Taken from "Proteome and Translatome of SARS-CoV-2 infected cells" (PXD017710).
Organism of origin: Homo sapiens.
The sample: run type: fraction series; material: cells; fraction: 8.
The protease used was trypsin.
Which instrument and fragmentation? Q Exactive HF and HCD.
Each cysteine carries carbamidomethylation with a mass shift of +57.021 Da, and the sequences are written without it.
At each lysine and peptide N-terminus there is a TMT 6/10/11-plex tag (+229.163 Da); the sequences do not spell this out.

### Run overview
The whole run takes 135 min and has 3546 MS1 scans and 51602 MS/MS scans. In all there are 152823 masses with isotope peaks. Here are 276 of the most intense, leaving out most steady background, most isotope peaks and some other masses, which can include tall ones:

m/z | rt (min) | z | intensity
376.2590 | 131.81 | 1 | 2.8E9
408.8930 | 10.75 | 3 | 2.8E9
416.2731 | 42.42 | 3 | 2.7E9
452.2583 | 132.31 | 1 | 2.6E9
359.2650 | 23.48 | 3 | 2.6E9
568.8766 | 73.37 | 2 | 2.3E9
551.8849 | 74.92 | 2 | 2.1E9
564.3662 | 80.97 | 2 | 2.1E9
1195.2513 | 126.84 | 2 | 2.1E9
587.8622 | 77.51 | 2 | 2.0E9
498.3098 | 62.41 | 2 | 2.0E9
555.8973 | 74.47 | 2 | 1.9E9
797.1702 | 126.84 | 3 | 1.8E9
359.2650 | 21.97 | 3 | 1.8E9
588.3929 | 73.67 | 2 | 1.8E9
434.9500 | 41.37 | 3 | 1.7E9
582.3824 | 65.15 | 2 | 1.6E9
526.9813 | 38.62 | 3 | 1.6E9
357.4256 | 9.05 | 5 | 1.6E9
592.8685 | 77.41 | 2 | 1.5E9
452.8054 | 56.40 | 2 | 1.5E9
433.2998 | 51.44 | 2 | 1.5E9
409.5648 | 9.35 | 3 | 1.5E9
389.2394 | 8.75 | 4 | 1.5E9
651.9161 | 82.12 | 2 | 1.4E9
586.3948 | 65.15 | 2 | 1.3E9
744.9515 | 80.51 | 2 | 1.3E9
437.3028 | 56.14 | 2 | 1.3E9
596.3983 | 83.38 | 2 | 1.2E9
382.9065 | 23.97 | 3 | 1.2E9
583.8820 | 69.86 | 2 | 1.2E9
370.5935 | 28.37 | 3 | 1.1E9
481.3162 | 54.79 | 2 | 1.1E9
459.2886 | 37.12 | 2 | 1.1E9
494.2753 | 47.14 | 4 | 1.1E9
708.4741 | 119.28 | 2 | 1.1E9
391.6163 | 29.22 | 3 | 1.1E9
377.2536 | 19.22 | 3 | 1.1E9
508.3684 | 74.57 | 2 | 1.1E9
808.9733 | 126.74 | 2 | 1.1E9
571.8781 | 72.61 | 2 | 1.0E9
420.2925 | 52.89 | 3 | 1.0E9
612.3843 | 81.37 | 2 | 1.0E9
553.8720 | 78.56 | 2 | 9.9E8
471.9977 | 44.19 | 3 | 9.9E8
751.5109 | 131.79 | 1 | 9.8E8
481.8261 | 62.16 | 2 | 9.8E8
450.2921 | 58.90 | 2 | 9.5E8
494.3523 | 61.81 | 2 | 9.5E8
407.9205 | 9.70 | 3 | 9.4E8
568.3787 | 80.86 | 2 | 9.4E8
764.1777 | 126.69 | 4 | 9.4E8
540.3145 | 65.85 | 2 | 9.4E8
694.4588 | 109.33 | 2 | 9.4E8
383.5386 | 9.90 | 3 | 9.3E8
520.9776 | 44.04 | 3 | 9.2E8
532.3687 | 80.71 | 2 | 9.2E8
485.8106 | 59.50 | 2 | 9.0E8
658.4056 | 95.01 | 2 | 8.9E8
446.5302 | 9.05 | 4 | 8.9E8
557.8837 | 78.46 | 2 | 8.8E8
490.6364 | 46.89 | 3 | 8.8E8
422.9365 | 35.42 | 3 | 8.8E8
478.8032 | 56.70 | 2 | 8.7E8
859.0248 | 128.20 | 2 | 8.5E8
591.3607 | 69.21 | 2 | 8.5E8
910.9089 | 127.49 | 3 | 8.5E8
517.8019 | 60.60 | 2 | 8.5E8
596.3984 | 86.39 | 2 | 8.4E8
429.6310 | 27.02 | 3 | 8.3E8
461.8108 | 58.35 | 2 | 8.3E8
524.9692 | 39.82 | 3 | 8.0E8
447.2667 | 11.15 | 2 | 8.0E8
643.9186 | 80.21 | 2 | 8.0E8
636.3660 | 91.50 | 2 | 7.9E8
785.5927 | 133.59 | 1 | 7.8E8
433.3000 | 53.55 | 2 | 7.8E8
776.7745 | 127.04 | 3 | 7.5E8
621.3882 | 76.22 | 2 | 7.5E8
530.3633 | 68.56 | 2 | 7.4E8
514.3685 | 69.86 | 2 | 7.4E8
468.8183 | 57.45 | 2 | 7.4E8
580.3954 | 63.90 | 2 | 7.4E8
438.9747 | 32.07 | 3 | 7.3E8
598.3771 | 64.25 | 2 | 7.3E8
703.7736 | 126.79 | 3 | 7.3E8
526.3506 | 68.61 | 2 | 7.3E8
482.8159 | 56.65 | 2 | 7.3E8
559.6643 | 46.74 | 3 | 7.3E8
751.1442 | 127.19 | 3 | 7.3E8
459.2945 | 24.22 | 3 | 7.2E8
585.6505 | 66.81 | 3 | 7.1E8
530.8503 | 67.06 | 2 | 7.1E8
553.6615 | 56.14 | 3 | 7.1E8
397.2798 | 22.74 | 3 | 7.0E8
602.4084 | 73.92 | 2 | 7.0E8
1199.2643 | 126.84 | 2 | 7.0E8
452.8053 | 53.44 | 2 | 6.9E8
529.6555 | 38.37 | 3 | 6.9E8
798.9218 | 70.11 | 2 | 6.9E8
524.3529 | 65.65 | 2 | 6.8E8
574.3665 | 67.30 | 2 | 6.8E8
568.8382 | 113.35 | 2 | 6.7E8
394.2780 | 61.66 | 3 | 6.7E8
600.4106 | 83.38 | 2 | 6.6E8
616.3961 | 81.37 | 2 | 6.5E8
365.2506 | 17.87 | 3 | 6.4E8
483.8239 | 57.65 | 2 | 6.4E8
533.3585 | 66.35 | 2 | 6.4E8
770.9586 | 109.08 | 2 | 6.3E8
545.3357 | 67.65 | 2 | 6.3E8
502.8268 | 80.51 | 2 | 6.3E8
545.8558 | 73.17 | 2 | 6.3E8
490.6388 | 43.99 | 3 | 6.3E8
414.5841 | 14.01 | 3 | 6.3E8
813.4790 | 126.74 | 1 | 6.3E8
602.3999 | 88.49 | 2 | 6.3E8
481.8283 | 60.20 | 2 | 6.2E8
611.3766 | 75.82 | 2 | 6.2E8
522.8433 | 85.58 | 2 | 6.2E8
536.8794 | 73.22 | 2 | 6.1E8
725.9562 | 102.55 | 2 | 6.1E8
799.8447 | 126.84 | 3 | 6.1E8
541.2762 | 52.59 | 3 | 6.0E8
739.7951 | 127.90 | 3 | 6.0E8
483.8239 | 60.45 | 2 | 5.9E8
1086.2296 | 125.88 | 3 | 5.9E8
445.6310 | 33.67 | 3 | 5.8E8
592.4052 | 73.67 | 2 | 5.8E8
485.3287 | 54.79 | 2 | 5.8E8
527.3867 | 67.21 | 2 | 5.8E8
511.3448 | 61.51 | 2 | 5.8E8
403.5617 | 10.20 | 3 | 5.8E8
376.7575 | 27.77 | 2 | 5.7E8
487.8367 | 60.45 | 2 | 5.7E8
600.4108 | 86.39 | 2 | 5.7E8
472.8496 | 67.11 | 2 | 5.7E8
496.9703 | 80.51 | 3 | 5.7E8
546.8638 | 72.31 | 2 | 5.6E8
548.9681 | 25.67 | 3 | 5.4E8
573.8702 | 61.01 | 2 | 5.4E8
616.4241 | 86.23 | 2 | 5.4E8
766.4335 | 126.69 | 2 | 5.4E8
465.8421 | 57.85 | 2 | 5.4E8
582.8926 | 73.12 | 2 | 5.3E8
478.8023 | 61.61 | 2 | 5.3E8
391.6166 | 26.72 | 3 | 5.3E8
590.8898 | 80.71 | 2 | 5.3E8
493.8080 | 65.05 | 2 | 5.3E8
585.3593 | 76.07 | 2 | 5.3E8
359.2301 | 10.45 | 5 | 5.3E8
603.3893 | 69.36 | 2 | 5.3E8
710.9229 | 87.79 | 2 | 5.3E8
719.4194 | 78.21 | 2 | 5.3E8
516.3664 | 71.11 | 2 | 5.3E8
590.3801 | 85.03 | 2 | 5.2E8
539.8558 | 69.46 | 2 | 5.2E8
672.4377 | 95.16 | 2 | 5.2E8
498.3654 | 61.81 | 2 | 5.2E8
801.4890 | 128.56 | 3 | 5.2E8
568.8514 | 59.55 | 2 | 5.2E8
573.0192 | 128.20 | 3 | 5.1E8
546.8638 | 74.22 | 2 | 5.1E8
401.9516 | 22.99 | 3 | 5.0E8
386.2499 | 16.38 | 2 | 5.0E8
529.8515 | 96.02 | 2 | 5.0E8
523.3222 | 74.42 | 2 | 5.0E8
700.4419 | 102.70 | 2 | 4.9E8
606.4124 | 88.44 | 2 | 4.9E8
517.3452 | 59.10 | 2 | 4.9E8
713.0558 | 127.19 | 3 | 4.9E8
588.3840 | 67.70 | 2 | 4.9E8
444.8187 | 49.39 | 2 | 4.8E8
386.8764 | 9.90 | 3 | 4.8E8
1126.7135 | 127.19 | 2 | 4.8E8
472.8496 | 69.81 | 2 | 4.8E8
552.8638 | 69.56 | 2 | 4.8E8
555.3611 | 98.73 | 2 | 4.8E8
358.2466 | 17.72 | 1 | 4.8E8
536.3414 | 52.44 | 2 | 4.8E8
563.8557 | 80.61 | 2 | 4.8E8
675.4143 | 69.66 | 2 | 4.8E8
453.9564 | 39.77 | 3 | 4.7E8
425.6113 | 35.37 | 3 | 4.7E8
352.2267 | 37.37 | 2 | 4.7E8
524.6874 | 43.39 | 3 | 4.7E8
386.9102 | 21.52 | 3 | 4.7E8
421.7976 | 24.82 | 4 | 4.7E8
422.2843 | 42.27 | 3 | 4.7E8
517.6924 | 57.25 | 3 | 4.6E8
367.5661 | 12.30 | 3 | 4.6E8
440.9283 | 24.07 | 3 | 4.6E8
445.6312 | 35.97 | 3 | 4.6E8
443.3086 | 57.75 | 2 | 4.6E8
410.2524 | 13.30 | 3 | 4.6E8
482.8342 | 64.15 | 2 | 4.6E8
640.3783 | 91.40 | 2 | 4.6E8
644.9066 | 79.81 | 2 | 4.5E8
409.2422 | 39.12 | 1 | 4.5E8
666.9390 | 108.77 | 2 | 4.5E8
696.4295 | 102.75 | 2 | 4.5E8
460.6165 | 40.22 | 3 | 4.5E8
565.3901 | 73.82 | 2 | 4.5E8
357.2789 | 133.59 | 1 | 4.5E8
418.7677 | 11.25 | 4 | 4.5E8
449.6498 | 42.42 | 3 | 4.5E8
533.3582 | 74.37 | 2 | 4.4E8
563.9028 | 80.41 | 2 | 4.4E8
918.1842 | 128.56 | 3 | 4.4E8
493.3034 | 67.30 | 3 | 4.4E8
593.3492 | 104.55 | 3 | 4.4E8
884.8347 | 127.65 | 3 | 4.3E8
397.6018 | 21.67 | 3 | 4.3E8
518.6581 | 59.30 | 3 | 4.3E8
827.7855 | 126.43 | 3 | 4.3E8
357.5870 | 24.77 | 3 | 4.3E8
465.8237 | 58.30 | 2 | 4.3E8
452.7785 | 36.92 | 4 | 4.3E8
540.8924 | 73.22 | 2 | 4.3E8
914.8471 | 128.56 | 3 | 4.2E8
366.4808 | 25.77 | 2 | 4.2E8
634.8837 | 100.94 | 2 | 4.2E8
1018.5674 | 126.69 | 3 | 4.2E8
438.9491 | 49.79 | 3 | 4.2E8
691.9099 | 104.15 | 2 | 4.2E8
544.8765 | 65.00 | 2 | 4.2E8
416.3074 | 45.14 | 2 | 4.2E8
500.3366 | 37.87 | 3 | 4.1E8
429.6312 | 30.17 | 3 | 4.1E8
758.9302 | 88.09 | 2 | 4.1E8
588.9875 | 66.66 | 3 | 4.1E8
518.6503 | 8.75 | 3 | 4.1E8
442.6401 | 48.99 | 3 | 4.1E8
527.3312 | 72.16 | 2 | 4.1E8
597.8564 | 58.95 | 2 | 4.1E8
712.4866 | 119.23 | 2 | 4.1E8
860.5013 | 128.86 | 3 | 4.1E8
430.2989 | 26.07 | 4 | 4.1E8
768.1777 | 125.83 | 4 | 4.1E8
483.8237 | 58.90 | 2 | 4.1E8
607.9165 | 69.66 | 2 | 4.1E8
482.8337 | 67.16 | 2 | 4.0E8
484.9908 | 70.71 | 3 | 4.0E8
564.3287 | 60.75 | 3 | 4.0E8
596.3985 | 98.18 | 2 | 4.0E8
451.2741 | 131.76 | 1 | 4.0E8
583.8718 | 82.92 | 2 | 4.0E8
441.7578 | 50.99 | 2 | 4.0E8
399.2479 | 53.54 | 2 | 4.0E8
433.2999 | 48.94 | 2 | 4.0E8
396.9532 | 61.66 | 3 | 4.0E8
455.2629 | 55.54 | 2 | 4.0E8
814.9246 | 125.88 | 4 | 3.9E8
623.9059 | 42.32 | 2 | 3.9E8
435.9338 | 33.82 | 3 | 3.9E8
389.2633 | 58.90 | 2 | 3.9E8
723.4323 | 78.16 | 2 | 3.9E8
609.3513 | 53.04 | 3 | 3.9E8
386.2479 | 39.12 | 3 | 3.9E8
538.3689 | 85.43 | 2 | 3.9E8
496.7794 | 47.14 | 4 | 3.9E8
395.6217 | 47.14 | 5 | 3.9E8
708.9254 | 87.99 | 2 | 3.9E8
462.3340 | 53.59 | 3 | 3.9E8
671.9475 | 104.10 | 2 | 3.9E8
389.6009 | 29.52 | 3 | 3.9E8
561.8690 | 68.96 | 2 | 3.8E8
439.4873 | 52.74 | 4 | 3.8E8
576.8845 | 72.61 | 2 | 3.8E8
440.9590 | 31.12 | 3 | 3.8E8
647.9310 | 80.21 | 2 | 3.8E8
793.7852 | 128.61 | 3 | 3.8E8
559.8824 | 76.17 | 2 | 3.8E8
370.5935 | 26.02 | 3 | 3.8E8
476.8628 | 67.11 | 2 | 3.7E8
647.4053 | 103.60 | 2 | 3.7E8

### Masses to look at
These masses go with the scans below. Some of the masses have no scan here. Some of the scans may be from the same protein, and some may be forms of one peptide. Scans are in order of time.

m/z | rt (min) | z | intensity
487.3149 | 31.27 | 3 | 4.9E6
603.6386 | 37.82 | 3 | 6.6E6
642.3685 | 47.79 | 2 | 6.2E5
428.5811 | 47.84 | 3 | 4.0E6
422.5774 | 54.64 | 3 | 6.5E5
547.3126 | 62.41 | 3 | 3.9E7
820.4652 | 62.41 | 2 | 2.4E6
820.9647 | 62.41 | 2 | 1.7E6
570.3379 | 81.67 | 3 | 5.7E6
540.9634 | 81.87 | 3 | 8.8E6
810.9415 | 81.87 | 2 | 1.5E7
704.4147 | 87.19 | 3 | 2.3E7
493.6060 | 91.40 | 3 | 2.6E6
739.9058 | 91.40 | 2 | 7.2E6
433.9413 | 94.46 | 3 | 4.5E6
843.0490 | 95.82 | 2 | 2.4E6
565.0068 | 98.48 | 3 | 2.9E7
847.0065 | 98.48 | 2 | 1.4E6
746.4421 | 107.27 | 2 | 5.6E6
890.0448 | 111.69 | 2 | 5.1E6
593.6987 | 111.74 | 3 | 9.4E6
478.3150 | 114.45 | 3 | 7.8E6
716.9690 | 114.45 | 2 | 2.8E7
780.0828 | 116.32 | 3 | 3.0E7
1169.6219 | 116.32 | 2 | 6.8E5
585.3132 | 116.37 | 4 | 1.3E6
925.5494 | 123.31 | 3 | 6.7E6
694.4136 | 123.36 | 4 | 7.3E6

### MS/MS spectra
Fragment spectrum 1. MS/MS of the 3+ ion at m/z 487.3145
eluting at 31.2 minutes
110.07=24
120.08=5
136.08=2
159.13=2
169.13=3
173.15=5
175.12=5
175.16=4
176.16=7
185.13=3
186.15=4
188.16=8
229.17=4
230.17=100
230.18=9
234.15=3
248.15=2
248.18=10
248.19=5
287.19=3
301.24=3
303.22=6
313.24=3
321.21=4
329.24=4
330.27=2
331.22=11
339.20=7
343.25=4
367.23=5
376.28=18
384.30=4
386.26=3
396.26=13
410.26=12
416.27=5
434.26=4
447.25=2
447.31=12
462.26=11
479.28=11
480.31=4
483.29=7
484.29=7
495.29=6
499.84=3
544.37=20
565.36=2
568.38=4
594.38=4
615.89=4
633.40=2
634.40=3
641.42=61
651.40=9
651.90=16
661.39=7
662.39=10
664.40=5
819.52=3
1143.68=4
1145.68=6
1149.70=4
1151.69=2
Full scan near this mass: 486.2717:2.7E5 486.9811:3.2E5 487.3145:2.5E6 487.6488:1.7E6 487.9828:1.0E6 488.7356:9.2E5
Peptide: TMKPPAK (prob. 0.99)
Protein: Unconventional myosin-XVB (MYO15B, Q96JP2)
Fragment assignments: [(376.28, "y1"), (447.31, "y2"), (544.37, "y3"), (641.42, "y4"), (321.21, "y4++"), (499.84, "y5++"), (565.36, "y6++"), (331.22, "b1"), (462.26, "b2"), (819.52, "b3"), (410.26, "b3++"), (303.22, "a1"), (434.26, "a2"), (230.17, "cleaved tag")]

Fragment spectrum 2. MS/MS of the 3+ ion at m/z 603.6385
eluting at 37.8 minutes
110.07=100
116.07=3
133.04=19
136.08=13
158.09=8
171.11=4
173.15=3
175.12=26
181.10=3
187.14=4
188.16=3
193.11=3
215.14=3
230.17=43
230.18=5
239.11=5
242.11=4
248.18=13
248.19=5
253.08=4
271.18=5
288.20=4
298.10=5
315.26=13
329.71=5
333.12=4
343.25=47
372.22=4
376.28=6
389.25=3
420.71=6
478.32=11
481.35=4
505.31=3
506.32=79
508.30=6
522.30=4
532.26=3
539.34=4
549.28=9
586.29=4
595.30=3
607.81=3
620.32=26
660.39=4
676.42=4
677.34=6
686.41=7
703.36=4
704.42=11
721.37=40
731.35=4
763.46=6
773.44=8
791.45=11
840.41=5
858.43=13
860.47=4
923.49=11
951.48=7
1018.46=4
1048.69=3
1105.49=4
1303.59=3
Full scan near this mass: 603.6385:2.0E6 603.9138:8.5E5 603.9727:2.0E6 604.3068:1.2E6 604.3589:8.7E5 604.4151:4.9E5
Peptide: LYPTSCHTACTLR (prob. 0.99)
Protein: Lactadherin (MFGE8, Q08431)
Fragment assignments: [(175.12, "y1"), (288.20, "y2"), (389.25, "y3"), (549.28, "y4"), (620.32, "y5"), (721.37, "y6"), (858.43, "y7"), (1018.46, "y8"), (1105.49, "y9"), (1303.59, "y11"), (343.25, "b1"), (506.32, "b2"), (704.42, "b4"), (791.45, "b5"), (951.48, "b6"), (595.30, "b8++"), (158.09, "y1-NH3"), (271.18, "y2-NH3"), (372.22, "y3-NH3"), (532.26, "y4-NH3"), (703.36, "y6-H2O"), (840.41, "y7-H2O"), (420.71, "y7-H2O++"), (686.41, "b4-H2O"), (773.44, "b5-H2O"), (586.29, "b8-H2O++"), (315.26, "a1"), (478.32, "a2"), (676.42, "a4"), (763.46, "a5"), (923.49, "a6"), (187.14, "internal TL-CO"), (215.14, "internal TL"), (239.11, "internal HT"), (298.10, "internal CH"), (333.12, "internal TAC"), (110.07, "Imm-H"), (133.04, "Imm-C(cam)"), (136.08, "Imm-Y"), (230.17, "cleaved tag")]

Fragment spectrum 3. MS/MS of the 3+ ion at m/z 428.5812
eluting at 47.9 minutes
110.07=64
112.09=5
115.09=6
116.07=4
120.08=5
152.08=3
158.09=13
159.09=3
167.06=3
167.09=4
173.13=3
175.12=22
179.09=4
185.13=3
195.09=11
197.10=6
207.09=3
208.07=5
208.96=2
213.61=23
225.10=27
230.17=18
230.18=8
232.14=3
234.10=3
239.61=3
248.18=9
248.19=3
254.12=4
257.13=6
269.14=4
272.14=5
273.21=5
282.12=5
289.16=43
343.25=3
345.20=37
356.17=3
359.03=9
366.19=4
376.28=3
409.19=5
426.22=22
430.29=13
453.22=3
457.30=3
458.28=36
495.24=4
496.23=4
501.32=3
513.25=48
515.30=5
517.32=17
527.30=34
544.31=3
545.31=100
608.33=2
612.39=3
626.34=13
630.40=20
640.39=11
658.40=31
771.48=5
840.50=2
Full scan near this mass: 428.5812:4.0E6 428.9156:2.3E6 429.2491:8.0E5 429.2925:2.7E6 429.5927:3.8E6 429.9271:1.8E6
Peptide: DLSLLSHGGR (prob. 0.99)
Protein: Quinone oxidoreductase (CRYZ, Q08257)
Fragment assignments: [(175.12, "y1"), (232.14, "y2"), (289.16, "y3"), (426.22, "y4"), (213.61, "y4++"), (513.25, "y5"), (257.13, "y5++"), (626.34, "y6"), (345.20, "b1"), (458.28, "b2"), (545.31, "b3"), (658.40, "b4"), (771.48, "b5"), (158.09, "y1-NH3"), (272.14, "y3-NH3"), (409.19, "y4-NH3"), (495.24, "y5-H2O"), (496.23, "y5-NH3"), (608.33, "y6-H2O"), (527.30, "b3-H2O"), (640.39, "b4-H2O"), (840.50, "b6-H2O"), (430.29, "a2"), (517.32, "a3"), (630.40, "a4"), (167.09, "internal HG-CO"), (195.09, "internal HG"), (197.10, "internal SH-CO"), (207.09, "internal SH-H2O"), (225.10, "internal SH"), (282.12, "internal SHG"), (110.07, "Imm-H"), (112.09, "Imm-R-NH3"), (230.17, "cleaved tag")]

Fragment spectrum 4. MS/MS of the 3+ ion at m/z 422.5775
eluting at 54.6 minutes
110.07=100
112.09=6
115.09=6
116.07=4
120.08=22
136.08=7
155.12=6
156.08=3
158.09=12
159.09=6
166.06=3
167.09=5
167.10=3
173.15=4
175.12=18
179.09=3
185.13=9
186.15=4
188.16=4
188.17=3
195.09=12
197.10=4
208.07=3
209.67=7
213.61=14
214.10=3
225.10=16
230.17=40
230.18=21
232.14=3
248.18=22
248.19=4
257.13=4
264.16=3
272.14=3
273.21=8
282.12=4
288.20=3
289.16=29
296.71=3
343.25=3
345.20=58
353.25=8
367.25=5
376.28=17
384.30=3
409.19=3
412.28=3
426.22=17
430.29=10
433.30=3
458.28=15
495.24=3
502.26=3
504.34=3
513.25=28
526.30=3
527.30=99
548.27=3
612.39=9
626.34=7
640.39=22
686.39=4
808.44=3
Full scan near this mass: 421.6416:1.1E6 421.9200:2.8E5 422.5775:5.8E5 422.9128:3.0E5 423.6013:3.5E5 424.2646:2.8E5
Relative to scan 3, the neutral mass is about 18.01 Da lighter. The peaks in common include that scan's y1, y2, y3, y4, y4++, y5, y5++ and y6. Shifted by that mass: that scan's b3 to 527.30, b4 to 640.39.
Peptide: DLS(-h2o)LLSHGGR (prob. 0.90)
Protein: Quinone oxidoreductase (CRYZ, Q08257)
Fragment assignments: [(175.12, "y1"), (232.14, "y2"), (289.16, "y3"), (426.22, "y4"), (213.61, "y4++"), (513.25, "y5"), (257.13, "y5++"), (626.34, "y6"), (808.44, "y8"), (345.20, "b1"), (458.28, "b2"), (527.30, "b3"), (640.39, "b4"), (158.09, "y1-NH3"), (272.14, "y3-NH3"), (409.19, "y4-NH3"), (495.24, "y5-H2O"), (430.29, "a2"), (612.39, "a4"), (167.09, "internal HG-CO"), (195.09, "internal HG"), (197.10, "internal SH-CO"), (225.10, "internal SH"), (282.12, "internal SHG"), (110.07, "Imm-H"), (112.09, "Imm-R-NH3"), (230.17, "cleaved tag")]

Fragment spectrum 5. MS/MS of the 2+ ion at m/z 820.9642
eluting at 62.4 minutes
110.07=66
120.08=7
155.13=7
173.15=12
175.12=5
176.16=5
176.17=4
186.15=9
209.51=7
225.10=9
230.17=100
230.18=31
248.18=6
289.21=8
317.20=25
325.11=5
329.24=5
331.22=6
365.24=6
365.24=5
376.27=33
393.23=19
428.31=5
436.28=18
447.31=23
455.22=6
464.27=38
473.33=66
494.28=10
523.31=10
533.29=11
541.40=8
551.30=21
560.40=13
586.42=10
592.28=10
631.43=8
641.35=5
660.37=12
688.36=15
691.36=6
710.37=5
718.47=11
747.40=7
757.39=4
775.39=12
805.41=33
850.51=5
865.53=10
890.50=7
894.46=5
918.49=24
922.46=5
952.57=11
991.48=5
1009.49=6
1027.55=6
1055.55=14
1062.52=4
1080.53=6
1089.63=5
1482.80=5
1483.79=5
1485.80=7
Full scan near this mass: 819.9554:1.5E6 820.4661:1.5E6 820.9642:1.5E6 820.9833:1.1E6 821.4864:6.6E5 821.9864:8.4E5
Peptide: SFSHSFSALAK via the M+1 peak (prob. 0.99)
Protein: Nuclear cap-binding protein subunit 1 (NCBP1, Q09161)
Fragment assignments: [(376.27, "y1"), (447.31, "y2"), (560.40, "y3"), (631.43, "y4"), (718.47, "y5"), (865.53, "y6"), (952.57, "y7"), (1089.63, "y8"), (317.20, "b1"), (464.27, "b2"), (551.30, "b3"), (688.36, "b4"), (775.39, "b5"), (922.46, "b6"), (1009.49, "b7"), (1080.53, "b8"), (533.29, "b3-H2O"), (757.39, "b5-H2O"), (991.48, "b7-H2O"), (1062.52, "b8-H2O"), (289.21, "a1"), (436.28, "a2"), (523.31, "a3"), (660.37, "a4"), (747.40, "a5"), (894.46, "a6"), (225.10, "internal SH"), (110.07, "Imm-H"), (120.08, "Imm-F"), (230.17, "cleaved tag")]

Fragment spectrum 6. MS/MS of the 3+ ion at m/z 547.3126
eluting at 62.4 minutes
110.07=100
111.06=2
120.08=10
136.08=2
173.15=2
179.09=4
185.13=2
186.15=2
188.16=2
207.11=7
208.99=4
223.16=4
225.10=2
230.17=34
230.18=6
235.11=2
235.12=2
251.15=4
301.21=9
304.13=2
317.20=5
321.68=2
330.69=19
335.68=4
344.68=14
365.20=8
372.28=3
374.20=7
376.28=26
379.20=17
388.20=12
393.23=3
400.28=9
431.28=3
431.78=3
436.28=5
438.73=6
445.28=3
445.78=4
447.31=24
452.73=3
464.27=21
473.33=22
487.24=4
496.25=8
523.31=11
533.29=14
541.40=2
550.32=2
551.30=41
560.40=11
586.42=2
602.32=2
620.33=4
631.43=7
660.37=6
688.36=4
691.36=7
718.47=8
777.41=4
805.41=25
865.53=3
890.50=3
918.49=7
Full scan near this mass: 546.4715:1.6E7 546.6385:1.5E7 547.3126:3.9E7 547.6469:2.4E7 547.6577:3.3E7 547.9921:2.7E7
Peptide: SFSHSFSALAK (prob. 0.99)
Protein: Nuclear cap-binding protein subunit 1 (NCBP1, Q09161)
Fragment assignments: [(376.28, "y1"), (447.31, "y2"), (560.40, "y3"), (631.43, "y4"), (718.47, "y5"), (865.53, "y6"), (317.20, "b1"), (464.27, "b2"), (551.30, "b3"), (688.36, "b4"), (344.68, "b4++"), (388.20, "b5++"), (533.29, "b3-H2O"), (335.68, "b4-H2O++"), (379.20, "b5-H2O++"), (452.73, "b6-H2O++"), (496.25, "b7-H2O++"), (436.28, "a2"), (523.31, "a3"), (660.37, "a4"), (185.13, "internal AL"), (207.11, "internal FS-CO"), (225.10, "internal SH"), (235.11, "internal FS"), (110.07, "Imm-H"), (120.08, "Imm-F"), (230.17, "cleaved tag")]

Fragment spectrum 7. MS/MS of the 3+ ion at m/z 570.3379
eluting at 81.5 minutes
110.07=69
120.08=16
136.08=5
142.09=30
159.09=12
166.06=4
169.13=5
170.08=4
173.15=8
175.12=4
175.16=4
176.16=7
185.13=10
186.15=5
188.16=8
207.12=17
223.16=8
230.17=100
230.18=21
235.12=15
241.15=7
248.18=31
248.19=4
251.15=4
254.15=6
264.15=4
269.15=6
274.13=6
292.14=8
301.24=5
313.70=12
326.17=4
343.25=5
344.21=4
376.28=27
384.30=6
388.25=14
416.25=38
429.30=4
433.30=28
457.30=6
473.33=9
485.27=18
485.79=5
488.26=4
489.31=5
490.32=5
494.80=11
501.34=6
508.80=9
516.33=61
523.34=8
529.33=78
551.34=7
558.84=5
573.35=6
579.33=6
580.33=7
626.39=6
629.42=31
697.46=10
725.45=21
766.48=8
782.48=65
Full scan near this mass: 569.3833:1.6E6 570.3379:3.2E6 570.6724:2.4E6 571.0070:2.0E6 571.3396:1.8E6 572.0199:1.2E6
Peptide: WLPVGPHIM(ox)GK (prob. 0.99)
Protein: Thiol S-methyltransferase TMT1B (TMT1B, Q6UX53)
Fragment assignments: [(376.28, "y1"), (433.30, "y2"), (580.33, "y3"), (416.25, "b1"), (529.33, "b2"), (626.39, "b3"), (725.45, "b4"), (782.48, "b5"), (508.80, "b7++"), (516.33, "y3-CH4SO"), (629.42, "y4-CH4SO"), (766.48, "y5-CH4SO"), (388.25, "a1"), (501.34, "a2"), (697.46, "a4"), (254.15, "internal PVG"), (292.14, "internal GPH"), (488.26, "internal PVGPH"), (110.07, "Imm-H"), (159.09, "Imm-W"), (230.17, "cleaved tag")]

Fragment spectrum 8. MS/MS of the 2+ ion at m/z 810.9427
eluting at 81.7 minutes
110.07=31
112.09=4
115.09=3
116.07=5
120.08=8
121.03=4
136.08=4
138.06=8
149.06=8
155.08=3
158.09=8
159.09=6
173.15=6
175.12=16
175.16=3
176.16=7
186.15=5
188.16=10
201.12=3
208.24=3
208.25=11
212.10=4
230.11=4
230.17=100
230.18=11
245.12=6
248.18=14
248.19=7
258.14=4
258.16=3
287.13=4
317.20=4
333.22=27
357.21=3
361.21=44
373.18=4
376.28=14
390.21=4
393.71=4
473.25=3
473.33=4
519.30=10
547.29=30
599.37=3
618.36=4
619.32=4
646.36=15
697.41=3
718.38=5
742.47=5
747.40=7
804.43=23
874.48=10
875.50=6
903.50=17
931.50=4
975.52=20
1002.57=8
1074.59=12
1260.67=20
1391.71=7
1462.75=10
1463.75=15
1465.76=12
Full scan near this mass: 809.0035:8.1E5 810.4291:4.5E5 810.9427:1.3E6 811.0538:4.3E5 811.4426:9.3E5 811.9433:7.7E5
Peptide: MWVTGVVTQGASR (prob. 0.99)
Protein: Lactadherin (MFGE8, Q08431)
Fragment assignments: [(175.12, "y1"), (390.21, "y4"), (619.32, "y6"), (718.38, "y7"), (874.48, "y9"), (975.52, "y10"), (1074.59, "y11"), (1260.67, "y12"), (361.21, "b1"), (547.29, "b2"), (646.36, "b3"), (747.40, "b4"), (804.43, "b5"), (903.50, "b6"), (1002.57, "b7"), (158.09, "y1-NH3"), (245.12, "y2-NH3"), (373.18, "y4-NH3"), (333.22, "a1"), (519.30, "a2"), (618.36, "a3"), (875.50, "a6"), (201.12, "internal VT"), (212.10, "internal TQ-H2O"), (230.11, "internal TQ"), (258.14, "internal VTG"), (287.13, "internal TQG"), (357.21, "internal VTGV"), (112.09, "Imm-R-NH3"), (159.09, "Imm-W"), (230.17, "cleaved tag")]

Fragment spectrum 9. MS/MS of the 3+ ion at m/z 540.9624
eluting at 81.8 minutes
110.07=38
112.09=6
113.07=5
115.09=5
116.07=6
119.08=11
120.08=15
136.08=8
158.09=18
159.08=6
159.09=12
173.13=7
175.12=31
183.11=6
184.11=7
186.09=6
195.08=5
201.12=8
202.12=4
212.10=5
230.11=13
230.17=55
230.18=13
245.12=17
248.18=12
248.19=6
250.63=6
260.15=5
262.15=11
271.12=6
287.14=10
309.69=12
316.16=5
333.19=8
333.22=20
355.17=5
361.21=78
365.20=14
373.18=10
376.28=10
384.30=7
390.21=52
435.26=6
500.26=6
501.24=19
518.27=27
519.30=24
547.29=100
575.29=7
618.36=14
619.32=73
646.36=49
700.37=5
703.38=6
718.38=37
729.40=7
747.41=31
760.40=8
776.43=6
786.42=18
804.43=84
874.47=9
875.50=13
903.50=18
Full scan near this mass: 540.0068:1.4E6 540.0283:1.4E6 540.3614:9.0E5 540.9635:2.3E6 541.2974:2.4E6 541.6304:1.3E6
The same neutral mass as scan 8, at another charge and at about the same time. Shared peaks include scan 8's b4, b5, b6, y1, y4, y6, y7 and y9.
Peptide: MWVTGVVTQGASR (prob. 0.99)
Protein: Lactadherin (MFGE8, Q08431)
Fragment assignments: [(175.12, "y1"), (262.15, "y2"), (333.19, "y3"), (390.21, "y4"), (518.27, "y5"), (619.32, "y6"), (718.38, "y7"), (874.47, "y9"), (361.21, "b1"), (547.29, "b2"), (646.36, "b3"), (747.41, "b4"), (804.43, "b5"), (903.50, "b6"), (158.09, "y1-NH3"), (245.12, "y2-NH3"), (316.16, "y3-NH3"), (373.18, "y4-NH3"), (500.26, "y5-H2O"), (501.24, "y5-NH3"), (250.63, "y5-H2O++"), (700.37, "y7-H2O"), (729.40, "b4-H2O"), (786.42, "b5-H2O"), (333.22, "a1"), (519.30, "a2"), (618.36, "a3"), (776.43, "a5"), (875.50, "a6"), (159.08, "internal TG"), (173.13, "internal VT-CO"), (183.11, "internal VT-H2O"), (186.09, "internal QG"), (201.12, "internal VT"), (202.12, "internal TQ-CO"), (212.10, "internal TQ-H2O"), (230.11, "internal TQ"), (287.14, "internal TQG"), (112.09, "Imm-R-NH3"), (159.09, "Imm-W"), (230.17, "cleaved tag")]

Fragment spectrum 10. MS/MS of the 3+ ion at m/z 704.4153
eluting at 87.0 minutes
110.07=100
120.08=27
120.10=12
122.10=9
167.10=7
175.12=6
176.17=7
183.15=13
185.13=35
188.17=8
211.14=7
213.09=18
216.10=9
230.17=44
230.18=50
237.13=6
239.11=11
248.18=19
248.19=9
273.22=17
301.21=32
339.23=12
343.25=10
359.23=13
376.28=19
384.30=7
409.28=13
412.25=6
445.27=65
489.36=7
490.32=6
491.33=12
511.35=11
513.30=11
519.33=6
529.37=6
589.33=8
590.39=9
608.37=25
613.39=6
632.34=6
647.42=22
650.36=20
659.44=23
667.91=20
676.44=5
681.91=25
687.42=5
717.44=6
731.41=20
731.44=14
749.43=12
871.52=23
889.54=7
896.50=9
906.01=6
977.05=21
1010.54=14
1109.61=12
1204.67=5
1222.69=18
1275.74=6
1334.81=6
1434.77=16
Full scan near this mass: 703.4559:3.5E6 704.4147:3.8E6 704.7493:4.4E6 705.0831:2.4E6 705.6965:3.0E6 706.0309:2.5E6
Peptide: not identified

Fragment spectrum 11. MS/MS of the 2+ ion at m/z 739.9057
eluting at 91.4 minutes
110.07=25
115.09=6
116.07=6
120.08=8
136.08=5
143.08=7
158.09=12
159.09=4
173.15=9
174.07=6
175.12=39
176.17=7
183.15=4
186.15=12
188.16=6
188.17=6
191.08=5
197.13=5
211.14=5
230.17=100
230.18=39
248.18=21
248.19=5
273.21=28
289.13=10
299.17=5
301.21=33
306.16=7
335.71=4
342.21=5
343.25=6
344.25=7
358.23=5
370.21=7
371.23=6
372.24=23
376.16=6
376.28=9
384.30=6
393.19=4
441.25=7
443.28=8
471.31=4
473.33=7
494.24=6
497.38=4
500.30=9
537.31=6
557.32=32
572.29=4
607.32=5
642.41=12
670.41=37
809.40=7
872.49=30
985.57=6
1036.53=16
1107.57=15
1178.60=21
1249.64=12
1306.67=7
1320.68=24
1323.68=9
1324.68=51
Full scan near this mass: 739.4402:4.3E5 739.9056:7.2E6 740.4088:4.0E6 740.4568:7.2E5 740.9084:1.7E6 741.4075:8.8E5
Peptide: AAAGGLAMLTSMR (prob. 0.99)
Protein: Protein unc-45 homolog A (UNC45A, Q9H3U1)
Fragment assignments: [(175.12, "y1"), (306.16, "y2"), (393.19, "y3"), (494.24, "y4"), (607.32, "y5"), (809.40, "y7"), (1036.53, "y10"), (1107.57, "y11"), (1178.60, "y12"), (301.21, "b1"), (372.24, "b2"), (443.28, "b3"), (500.30, "b4"), (557.32, "b5"), (670.41, "b6"), (872.49, "b8"), (985.57, "b9"), (158.09, "y1-NH3"), (289.13, "y2-NH3"), (376.16, "y3-NH3"), (273.21, "a1"), (344.25, "a2"), (642.41, "a6"), (115.09, "internal AA-CO"), (143.08, "internal AA"), (299.17, "internal AGGL"), (230.17, "cleaved tag")]

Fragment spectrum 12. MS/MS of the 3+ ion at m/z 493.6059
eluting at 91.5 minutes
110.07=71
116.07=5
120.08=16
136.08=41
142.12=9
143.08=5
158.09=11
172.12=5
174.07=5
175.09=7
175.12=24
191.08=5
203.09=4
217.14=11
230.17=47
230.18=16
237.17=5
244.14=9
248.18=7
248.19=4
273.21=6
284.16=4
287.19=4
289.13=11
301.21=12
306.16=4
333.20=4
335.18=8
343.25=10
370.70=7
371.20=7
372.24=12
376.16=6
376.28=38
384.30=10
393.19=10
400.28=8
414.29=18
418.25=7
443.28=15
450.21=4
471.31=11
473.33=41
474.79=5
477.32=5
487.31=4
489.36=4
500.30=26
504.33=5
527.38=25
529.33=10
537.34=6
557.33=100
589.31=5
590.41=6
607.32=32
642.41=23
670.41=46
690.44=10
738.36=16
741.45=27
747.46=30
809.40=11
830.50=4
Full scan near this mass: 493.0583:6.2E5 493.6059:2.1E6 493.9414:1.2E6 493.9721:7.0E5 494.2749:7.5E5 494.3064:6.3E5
Same neutral mass as scan 11, at another charge and at about the same time. The peaks in common include that scan's b4, b5, b6, y1, y2, y3, y5 and y7.
Peptide: AAAGGLAMLTSMR (prob. 0.99)
Protein: Protein unc-45 homolog A (UNC45A, Q9H3U1)
Fragment assignments: [(175.12, "y1"), (306.16, "y2"), (393.19, "y3"), (607.32, "y5"), (738.36, "y6"), (809.40, "y7"), (301.21, "b1"), (372.24, "b2"), (443.28, "b3"), (500.30, "b4"), (557.33, "b5"), (670.41, "b6"), (741.45, "b7"), (158.09, "y1-NH3"), (289.13, "y2-NH3"), (376.16, "y3-NH3"), (589.31, "y5-H2O"), (273.21, "a1"), (529.33, "a5"), (642.41, "a6"), (230.17, "cleaved tag")]

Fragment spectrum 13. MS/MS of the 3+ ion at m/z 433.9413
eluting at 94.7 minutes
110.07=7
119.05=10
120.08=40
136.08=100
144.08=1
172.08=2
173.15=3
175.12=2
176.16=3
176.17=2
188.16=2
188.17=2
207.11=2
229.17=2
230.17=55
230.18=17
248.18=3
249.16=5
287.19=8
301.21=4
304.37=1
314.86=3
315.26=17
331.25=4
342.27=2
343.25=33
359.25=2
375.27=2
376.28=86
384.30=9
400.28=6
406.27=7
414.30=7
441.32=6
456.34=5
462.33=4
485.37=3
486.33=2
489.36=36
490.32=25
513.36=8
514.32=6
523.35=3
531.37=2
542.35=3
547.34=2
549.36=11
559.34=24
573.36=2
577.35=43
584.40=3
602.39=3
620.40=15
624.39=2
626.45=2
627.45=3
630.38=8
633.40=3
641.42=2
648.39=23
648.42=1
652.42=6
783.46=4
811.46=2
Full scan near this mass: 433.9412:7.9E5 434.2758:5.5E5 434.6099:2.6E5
Peptide: IFSAYIK (prob. 0.98)
Protein: Actin-related protein 2/3 complex subunit 1B (ARPC1B, O15143)
Fragment assignments: [(376.28, "y1"), (489.36, "y2"), (652.42, "y3"), (343.25, "b1"), (490.32, "b2"), (577.35, "b3"), (648.39, "b4"), (811.46, "b5"), (359.25, "y1-NH3"), (559.34, "b3-H2O"), (630.38, "b4-H2O"), (315.26, "a1"), (462.33, "a2"), (549.36, "a3"), (620.40, "a4"), (783.46, "a5"), (120.08, "Imm-F"), (136.08, "Imm-Y"), (230.17, "cleaved tag")]

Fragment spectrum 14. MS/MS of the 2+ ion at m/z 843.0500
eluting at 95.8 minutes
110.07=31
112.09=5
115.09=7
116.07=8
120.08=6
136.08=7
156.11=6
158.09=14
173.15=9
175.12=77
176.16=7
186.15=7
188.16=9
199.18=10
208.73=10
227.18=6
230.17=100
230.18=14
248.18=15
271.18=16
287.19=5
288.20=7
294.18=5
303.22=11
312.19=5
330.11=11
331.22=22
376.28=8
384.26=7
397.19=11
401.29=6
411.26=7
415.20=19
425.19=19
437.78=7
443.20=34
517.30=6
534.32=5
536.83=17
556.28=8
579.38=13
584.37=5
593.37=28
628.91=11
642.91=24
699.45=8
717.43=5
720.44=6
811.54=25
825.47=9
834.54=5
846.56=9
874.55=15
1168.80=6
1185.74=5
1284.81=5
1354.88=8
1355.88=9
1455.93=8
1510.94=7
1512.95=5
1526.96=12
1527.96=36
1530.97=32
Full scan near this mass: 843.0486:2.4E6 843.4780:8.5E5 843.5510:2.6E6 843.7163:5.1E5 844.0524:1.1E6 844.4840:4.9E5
Peptide: TWKPTLVILR (prob. 0.99)
Protein: Actin-related protein 2/3 complex subunit 1B (ARPC1B, O15143)
Fragment assignments: [(175.12, "y1"), (288.20, "y2"), (401.29, "y3"), (811.54, "y7"), (1168.80, "y8"), (1354.88, "y9"), (331.22, "b1"), (517.30, "b2"), (874.55, "b3"), (536.83, "b5++"), (1185.74, "b6"), (593.37, "b6++"), (1284.81, "b7"), (642.91, "b7++"), (699.45, "b8++"), (158.09, "y1-NH3"), (271.18, "y2-NH3"), (384.26, "y3-NH3"), (584.37, "b6-H2O++"), (303.22, "a1"), (846.56, "a3"), (834.54, "precursor-NH3++"), (294.18, "internal PTL-H2O"), (312.19, "internal PTL"), (411.26, "internal PTLV"), (112.09, "Imm-R-NH3"), (230.17, "cleaved tag"), (1355.88, "y9 isotope")]

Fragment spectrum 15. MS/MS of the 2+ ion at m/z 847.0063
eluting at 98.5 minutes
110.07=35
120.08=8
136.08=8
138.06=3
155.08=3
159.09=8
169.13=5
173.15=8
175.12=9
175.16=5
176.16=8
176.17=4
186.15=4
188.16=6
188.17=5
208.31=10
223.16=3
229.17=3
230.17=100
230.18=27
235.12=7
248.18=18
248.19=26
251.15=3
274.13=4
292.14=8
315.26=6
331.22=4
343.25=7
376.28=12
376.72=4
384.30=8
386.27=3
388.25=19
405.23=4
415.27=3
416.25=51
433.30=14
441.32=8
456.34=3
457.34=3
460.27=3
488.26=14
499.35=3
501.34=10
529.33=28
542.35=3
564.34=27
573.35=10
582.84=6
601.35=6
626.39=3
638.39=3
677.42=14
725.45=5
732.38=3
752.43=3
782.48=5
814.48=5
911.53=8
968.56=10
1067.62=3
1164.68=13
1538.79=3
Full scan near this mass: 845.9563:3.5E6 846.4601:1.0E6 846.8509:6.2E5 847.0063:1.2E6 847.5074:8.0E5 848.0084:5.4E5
Compared with scan 7, this peptide measures about 15.99 Da lighter. The peaks in common include scan 7's b1, b2, b3, b4, b5, y1 and y2. Shifted by that mass: that scan's y3 to 564.34.
Peptide: WLPVGPHIMGK (prob. 0.99)
Protein: Thiol S-methyltransferase TMT1B (TMT1B, Q6UX53)
Fragment assignments: [(376.28, "y1"), (433.30, "y2"), (564.34, "y3"), (677.42, "y4"), (814.48, "y5"), (911.53, "y6"), (968.56, "y7"), (1067.62, "y8"), (1164.68, "y9"), (582.84, "y9++"), (416.25, "b1"), (529.33, "b2"), (626.39, "b3"), (725.45, "b4"), (782.48, "b5"), (388.25, "a1"), (501.34, "a2"), (155.08, "internal GP"), (223.16, "internal HI-CO"), (235.12, "internal PH"), (251.15, "internal HI"), (292.14, "internal GPH"), (405.23, "internal GPHI"), (488.26, "internal PVGPH"), (601.35, "internal PVGPHI"), (110.07, "Imm-H"), (159.09, "Imm-W"), (230.17, "cleaved tag")]

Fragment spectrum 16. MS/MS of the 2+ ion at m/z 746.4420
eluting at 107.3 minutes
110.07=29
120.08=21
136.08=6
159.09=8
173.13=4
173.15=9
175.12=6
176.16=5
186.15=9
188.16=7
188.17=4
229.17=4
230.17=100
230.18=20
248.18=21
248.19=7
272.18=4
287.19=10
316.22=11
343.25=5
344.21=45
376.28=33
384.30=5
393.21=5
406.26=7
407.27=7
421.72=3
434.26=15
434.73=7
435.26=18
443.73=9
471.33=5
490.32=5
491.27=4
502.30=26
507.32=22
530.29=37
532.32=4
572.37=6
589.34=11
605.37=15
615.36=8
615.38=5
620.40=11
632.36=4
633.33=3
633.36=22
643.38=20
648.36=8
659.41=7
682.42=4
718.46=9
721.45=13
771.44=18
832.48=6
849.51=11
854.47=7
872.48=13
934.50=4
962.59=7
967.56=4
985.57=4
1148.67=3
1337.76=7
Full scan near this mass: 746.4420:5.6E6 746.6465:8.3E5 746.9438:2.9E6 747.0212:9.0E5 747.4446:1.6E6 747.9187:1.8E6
Peptide: NWIQTIMK (prob. 0.99)
Protein: Myosin phosphatase Rho-interacting protein (MPRIP, Q6WCQ1)
Fragment assignments: [(376.28, "y1"), (507.32, "y2"), (620.40, "y3"), (721.45, "y4"), (849.51, "y5"), (962.59, "y6"), (1148.67, "y7"), (344.21, "b1"), (530.29, "b2"), (643.38, "b3"), (771.44, "b4"), (872.48, "b5"), (985.57, "b6"), (832.48, "y5-NH3"), (854.47, "b5-H2O"), (967.56, "b6-H2O"), (316.22, "a1"), (502.30, "a2"), (615.38, "a3"), (159.09, "Imm-W"), (230.17, "cleaved tag")]

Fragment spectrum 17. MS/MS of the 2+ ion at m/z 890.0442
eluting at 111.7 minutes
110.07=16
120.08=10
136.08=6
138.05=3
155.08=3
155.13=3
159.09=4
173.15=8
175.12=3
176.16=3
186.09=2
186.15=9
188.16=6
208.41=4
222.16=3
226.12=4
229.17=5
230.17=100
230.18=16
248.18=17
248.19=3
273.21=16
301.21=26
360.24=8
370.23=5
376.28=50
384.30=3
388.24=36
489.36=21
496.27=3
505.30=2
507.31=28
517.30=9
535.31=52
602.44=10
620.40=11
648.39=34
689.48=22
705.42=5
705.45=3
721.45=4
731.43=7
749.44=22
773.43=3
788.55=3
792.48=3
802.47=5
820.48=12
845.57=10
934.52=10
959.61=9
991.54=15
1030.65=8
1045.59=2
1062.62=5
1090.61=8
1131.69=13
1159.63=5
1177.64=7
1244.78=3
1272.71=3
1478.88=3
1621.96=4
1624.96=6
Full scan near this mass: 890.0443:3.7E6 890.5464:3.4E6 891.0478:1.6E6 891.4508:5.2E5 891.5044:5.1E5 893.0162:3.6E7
Peptide: ASFITANGVSLLK (prob. 0.99)
Protein: Protein unc-45 homolog A (UNC45A, Q9H3U1)
Fragment assignments: [(376.28, "y1"), (489.36, "y2"), (602.44, "y3"), (689.48, "y4"), (788.55, "y5"), (845.57, "y6"), (959.61, "y7"), (1030.65, "y8"), (1131.69, "y9"), (1244.78, "y10"), (1478.88, "y12"), (301.21, "b1"), (388.24, "b2"), (535.31, "b3"), (648.39, "b4"), (749.44, "b5"), (820.48, "b6"), (934.52, "b7"), (991.54, "b8"), (1090.61, "b9"), (1177.64, "b10"), (370.23, "b2-H2O"), (517.30, "b3-H2O"), (731.43, "b5-H2O"), (802.47, "b6-H2O"), (1159.63, "b10-H2O"), (1272.71, "b11-H2O"), (273.21, "a1"), (360.24, "a2"), (507.31, "a3"), (620.40, "a4"), (721.45, "a5"), (792.48, "a6"), (1062.62, "a9"), (186.09, "internal AN"), (120.08, "Imm-F"), (230.17, "cleaved tag")]

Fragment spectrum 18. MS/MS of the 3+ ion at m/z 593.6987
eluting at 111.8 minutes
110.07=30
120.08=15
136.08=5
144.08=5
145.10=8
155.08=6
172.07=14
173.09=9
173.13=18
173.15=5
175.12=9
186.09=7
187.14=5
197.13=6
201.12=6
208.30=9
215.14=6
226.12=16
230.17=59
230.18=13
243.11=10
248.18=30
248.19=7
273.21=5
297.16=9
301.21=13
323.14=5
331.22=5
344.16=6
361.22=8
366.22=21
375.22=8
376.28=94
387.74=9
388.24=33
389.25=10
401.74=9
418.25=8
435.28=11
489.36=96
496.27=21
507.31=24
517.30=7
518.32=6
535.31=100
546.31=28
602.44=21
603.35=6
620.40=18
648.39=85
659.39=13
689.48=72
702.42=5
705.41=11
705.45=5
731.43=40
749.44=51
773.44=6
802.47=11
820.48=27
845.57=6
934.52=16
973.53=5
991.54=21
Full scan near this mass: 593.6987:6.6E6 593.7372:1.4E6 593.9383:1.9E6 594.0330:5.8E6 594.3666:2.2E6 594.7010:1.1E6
The same neutral mass as scan 17, in a different charge state and at about the same time. Recurring here: scan 17's b6, b7, b8, y1, y2, y3, y4 and y6.
Peptide: ASFITANGVSLLK (prob. 0.99)
Protein: Protein unc-45 homolog A (UNC45A, Q9H3U1)
Fragment assignments: [(376.28, "y1"), (489.36, "y2"), (602.44, "y3"), (689.48, "y4"), (845.57, "y6"), (301.21, "b1"), (388.24, "b2"), (535.31, "b3"), (648.39, "b4"), (749.44, "b5"), (820.48, "b6"), (934.52, "b7"), (991.54, "b8"), (517.30, "b3-H2O"), (731.43, "b5-H2O"), (802.47, "b6-H2O"), (973.53, "b8-H2O"), (273.21, "a1"), (507.31, "a3"), (620.40, "a4"), (144.08, "internal NG-CO"), (145.10, "internal TA-CO"), (155.08, "internal TA-H2O"), (172.07, "internal NG"), (173.09, "internal TA"), (173.13, "internal SL-CO"), (186.09, "internal AN"), (187.14, "internal IT-CO"), (197.13, "internal IT-H2O"), (201.12, "internal SL"), (215.14, "internal IT"), (243.11, "internal ANG"), (344.16, "internal TANG"), (120.08, "Imm-F"), (230.17, "cleaved tag")]

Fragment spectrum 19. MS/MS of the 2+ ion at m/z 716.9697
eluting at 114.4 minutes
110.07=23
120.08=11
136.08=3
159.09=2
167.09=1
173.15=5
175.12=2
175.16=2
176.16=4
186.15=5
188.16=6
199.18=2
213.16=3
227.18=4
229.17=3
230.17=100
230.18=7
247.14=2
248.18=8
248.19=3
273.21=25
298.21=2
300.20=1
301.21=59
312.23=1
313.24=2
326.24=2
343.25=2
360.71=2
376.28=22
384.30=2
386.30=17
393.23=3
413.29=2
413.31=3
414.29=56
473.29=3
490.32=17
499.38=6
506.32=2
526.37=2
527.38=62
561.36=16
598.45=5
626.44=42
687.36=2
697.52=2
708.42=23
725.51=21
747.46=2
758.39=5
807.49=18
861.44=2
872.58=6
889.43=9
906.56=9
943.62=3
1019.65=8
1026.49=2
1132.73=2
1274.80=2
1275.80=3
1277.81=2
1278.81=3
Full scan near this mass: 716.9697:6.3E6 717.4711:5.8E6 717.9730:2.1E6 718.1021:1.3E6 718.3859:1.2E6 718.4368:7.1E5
Peptide: AILVVFANK (prob. 0.99)
Protein: ADP-ribosylation factor-like protein 1 (ARL1, P40616)
Fragment assignments: [(376.28, "y1"), (490.32, "y2"), (561.36, "y3"), (708.42, "y4"), (807.49, "y5"), (906.56, "y6"), (1019.65, "y7"), (1132.73, "y8"), (301.21, "b1"), (414.29, "b2"), (527.38, "b3"), (626.44, "b4"), (725.51, "b5"), (872.58, "b6"), (943.62, "b7"), (473.29, "y2-NH3"), (273.21, "a1"), (386.30, "a2"), (499.38, "a3"), (598.45, "a4"), (697.52, "a5"), (199.18, "internal IL-CO"), (213.16, "internal LV"), (227.18, "internal IL"), (247.14, "internal VF"), (312.23, "internal LVV"), (326.24, "internal ILV"), (120.08, "Imm-F"), (230.17, "cleaved tag")]

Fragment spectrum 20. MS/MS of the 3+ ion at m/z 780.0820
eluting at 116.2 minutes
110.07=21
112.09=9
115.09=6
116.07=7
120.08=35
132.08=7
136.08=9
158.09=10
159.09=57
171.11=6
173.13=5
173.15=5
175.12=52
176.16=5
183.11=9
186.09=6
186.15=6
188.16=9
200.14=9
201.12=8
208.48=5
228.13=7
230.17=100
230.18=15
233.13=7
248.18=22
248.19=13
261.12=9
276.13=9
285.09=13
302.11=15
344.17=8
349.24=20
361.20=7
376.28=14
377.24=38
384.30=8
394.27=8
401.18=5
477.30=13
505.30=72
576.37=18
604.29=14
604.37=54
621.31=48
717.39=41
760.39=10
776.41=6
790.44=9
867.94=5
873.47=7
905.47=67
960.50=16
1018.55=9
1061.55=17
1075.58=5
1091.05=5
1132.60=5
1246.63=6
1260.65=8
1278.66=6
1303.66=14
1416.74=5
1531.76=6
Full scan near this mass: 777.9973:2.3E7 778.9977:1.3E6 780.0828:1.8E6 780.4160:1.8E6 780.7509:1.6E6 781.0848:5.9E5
Peptide: FQVWDLGGQTSIRPYWR (prob. 0.99)
Protein: ADP-ribosylation factor-like protein 1 (ARL1, P40616)
Fragment assignments: [(175.12, "y1"), (361.20, "y2"), (621.31, "y4"), (717.39, "y12++"), (867.94, "y14++"), (377.24, "b1"), (505.30, "b2"), (604.37, "b3"), (790.44, "b4"), (905.47, "b5"), (1018.55, "b6"), (1075.58, "b7"), (1132.60, "b8"), (1260.65, "b9"), (158.09, "y1-NH3"), (344.17, "y2-NH3"), (604.29, "y4-NH3"), (760.39, "y5-NH3"), (873.47, "y6-NH3"), (960.50, "y7-NH3"), (1061.55, "y8-NH3"), (1246.63, "y10-NH3"), (1303.66, "y11-NH3"), (1416.74, "y12-NH3"), (1531.76, "y13-NH3"), (349.24, "a1"), (477.30, "a2"), (576.37, "a3"), (171.11, "internal LG"), (173.13, "internal SI-CO"), (183.11, "internal SI-H2O"), (186.09, "internal GQ"), (200.14, "internal QV-CO"), (201.12, "internal SI"), (228.13, "internal QV"), (233.13, "internal PY-CO"), (261.12, "internal PY"), (302.11, "internal WD"), (401.18, "internal VWD"), (112.09, "Imm-R-NH3"), (120.08, "Imm-F"), (136.08, "Imm-Y"), (159.09, "Imm-W"), (230.17, "cleaved tag")]

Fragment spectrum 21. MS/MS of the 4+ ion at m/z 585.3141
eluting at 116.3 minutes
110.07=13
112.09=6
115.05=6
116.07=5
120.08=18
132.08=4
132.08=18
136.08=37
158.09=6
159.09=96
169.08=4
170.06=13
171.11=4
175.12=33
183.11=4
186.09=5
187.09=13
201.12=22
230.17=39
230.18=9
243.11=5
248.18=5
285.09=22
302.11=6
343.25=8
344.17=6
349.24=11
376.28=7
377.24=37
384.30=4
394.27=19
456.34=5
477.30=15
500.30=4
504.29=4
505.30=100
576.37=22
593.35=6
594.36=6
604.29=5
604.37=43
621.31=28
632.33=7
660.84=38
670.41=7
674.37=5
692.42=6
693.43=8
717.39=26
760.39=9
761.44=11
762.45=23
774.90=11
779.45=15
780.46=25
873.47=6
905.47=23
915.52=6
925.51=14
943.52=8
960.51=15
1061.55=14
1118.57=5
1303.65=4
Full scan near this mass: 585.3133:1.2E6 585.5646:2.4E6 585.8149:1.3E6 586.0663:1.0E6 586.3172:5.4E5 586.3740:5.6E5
Same neutral mass as scan 20, at another charge and at about the same time. Recurring here: scan 20's b1, b2, b3, b5, y1, y4 and y12++.
Peptide: FQVWDLGGQTSIRPYWR (prob. 0.99)
Protein: ADP-ribosylation factor-like protein 1 (ARL1, P40616)
Fragment assignments: [(175.12, "y1"), (621.31, "y4"), (632.33, "y10++"), (660.84, "y11++"), (717.39, "y12++"), (774.90, "y13++"), (377.24, "b1"), (505.30, "b2"), (604.37, "b3"), (905.47, "b5"), (158.09, "y1-NH3"), (344.17, "y2-NH3"), (604.29, "y4-NH3"), (760.39, "y5-NH3"), (873.47, "y6-NH3"), (960.51, "y7-NH3"), (1061.55, "y8-NH3"), (1303.65, "y11-NH3"), (349.24, "a1"), (477.30, "a2"), (576.37, "a3"), (115.05, "internal GG"), (171.11, "internal LG"), (183.11, "internal SI-H2O"), (186.09, "internal GQ"), (201.12, "internal SI"), (243.11, "internal GGQ"), (302.11, "internal WD"), (112.09, "Imm-R-NH3"), (120.08, "Imm-F"), (136.08, "Imm-Y"), (159.09, "Imm-W"), (230.17, "cleaved tag")]

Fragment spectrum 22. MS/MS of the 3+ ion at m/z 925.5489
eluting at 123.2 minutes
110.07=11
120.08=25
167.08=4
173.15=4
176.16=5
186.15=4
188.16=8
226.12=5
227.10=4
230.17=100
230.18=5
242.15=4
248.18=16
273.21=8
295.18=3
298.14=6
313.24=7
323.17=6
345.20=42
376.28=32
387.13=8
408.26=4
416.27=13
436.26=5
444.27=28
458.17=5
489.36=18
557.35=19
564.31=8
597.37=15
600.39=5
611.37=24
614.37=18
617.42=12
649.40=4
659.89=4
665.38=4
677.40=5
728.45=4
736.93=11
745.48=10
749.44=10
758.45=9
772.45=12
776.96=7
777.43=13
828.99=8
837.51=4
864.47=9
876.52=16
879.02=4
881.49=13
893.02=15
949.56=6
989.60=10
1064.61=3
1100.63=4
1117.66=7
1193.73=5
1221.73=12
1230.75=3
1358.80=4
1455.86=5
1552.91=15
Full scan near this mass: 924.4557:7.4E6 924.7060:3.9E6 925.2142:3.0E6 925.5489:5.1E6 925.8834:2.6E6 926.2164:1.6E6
Peptide: DVLGYSKPPGALQLMQQLK via the M+1 peak (prob. 0.99)
Protein: D-2-hydroxyglutarate dehydrogenase, mitochondrial (D2HGDH, Q8N465)
Fragment assignments: [(376.28, "y1"), (489.36, "y2"), (617.42, "y3"), (745.48, "y4"), (876.52, "y5"), (989.60, "y6"), (1117.66, "y7"), (1230.75, "y8"), (1358.80, "y10"), (1455.86, "y11"), (1552.91, "y12"), (776.96, "y12++"), (345.20, "b1"), (444.27, "b2"), (557.35, "b3"), (614.37, "b4"), (777.43, "b5"), (864.47, "b6"), (1221.73, "b7"), (611.37, "b7++"), (659.89, "b8++"), (736.93, "b10++"), (772.45, "b11++"), (828.99, "b12++"), (893.02, "b13++"), (949.56, "b14++"), (600.39, "y3-NH3"), (728.45, "y4-NH3"), (1100.63, "y7-NH3"), (416.27, "a2"), (749.44, "a5"), (1193.73, "a7"), (226.12, "internal PGA"), (242.15, "internal LQ"), (323.17, "internal PPGA"), (436.26, "internal PPGAL"), (564.31, "internal PPGALQ"), (665.38, "internal GYSK"), (230.17, "cleaved tag")]

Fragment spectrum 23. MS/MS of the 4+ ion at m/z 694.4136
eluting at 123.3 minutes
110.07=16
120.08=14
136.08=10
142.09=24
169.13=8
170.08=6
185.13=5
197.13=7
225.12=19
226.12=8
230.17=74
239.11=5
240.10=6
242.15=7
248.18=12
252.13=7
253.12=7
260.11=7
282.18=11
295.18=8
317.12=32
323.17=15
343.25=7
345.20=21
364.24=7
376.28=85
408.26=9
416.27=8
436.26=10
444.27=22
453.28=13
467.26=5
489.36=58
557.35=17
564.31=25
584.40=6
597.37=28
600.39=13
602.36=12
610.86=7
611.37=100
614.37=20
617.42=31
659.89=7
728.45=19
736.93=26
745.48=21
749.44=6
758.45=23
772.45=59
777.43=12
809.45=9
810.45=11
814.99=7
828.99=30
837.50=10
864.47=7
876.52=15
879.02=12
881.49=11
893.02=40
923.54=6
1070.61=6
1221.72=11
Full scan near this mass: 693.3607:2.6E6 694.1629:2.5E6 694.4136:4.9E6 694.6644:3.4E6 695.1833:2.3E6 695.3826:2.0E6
Peptide: DVLGYSKPPGALQLMQQLK via the M+1 peak (prob. 0.99)
Protein: D-2-hydroxyglutarate dehydrogenase, mitochondrial (D2HGDH, Q8N465)
Fragment assignments: [(376.28, "y1"), (489.36, "y2"), (617.42, "y3"), (745.48, "y4"), (876.52, "y5"), (345.20, "b1"), (444.27, "b2"), (557.35, "b3"), (614.37, "b4"), (777.43, "b5"), (864.47, "b6"), (1221.72, "b7"), (611.37, "b7++"), (659.89, "b8++"), (736.93, "b10++"), (772.45, "b11++"), (828.99, "b12++"), (893.02, "b13++"), (600.39, "y3-NH3"), (728.45, "y4-NH3"), (602.36, "b7-H2O++"), (1070.61, "b16-NH3++"), (416.27, "a2"), (749.44, "a5"), (185.13, "internal AL"), (226.12, "internal PGA"), (242.15, "internal LQ"), (252.13, "internal PPG"), (260.11, "internal MQ"), (323.17, "internal PPGA"), (436.26, "internal PPGAL"), (467.26, "internal PGALQ"), (564.31, "internal PPGALQ"), (136.08, "Imm-Y"), (230.17, "cleaved tag")]

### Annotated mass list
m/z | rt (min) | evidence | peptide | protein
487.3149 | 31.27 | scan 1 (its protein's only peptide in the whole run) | TMKPPAK | MYO15B (rests on one peptide)
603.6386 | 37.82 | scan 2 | LYPTSCHTACTLR | MFGE8
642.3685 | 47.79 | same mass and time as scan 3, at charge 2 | DLSLLSHGGR | CRYZ
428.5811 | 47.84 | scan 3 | DLSLLSHGGR | CRYZ
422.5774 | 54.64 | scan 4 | DLS(-h2o)LLSHGGR | CRYZ
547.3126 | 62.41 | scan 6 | SFSHSFSALAK | NCBP1
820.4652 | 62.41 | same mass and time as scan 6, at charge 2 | SFSHSFSALAK | NCBP1
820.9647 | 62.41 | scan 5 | SFSHSFSALAK via the M+1 peak | NCBP1
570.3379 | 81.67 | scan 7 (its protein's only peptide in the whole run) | WLPVGPHIM(ox)GK | TMT1B (rests on one peptide)
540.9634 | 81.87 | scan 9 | MWVTGVVTQGASR | MFGE8
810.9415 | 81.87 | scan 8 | MWVTGVVTQGASR | MFGE8
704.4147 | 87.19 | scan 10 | not assigned | -
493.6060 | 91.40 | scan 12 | AAAGGLAMLTSMR | UNC45A
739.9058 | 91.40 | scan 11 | AAAGGLAMLTSMR | UNC45A
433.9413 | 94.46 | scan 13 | IFSAYIK | ARPC1B
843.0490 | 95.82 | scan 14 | TWKPTLVILR | ARPC1B
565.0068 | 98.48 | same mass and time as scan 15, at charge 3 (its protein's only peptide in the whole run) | WLPVGPHIMGK | TMT1B (rests on one peptide)
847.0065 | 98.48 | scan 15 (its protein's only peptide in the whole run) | WLPVGPHIMGK | TMT1B (rests on one peptide)
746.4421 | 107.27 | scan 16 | NWIQTIMK | MPRIP
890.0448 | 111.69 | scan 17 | ASFITANGVSLLK | UNC45A
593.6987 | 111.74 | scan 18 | ASFITANGVSLLK | UNC45A
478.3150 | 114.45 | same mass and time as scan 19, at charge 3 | AILVVFANK | ARL1
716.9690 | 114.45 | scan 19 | AILVVFANK | ARL1
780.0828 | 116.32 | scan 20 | FQVWDLGGQTSIRPYWR | ARL1
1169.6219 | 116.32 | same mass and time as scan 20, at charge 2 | FQVWDLGGQTSIRPYWR | ARL1
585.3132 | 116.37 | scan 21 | FQVWDLGGQTSIRPYWR | ARL1
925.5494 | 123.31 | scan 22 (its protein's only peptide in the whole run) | DVLGYSKPPGALQLMQQLK via the M+1 peak | D2HGDH (rests on one peptide)
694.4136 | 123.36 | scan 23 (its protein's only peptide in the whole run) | DVLGYSKPPGALQLMQQLK via the M+1 peak | D2HGDH (rests on one peptide)

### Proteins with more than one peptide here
- Scans 2, 8 and 9: 2 peptides of Lactadherin (MFGE8, Q08431). These scans cover residues 136-148 and 207-219 of its 387 residues.
- Scans 11, 12, 17 and 18: 2 peptides of Protein unc-45 homolog A (UNC45A, Q9H3U1). These scans cover residues 471-483 and 837-849 of its 944 residues.
- Scans 13 and 14: 2 peptides of Actin-related protein 2/3 complex subunit 1B (ARPC1B, O15143). These scans cover residues 85-94 and 168-174 of its 372 residues.
- Scans 19, 20 and 21: 2 peptides of ADP-ribosylation factor-like protein 1 (ARL1, P40616). These scans cover residues 63-79 and 119-127 of its 181 residues.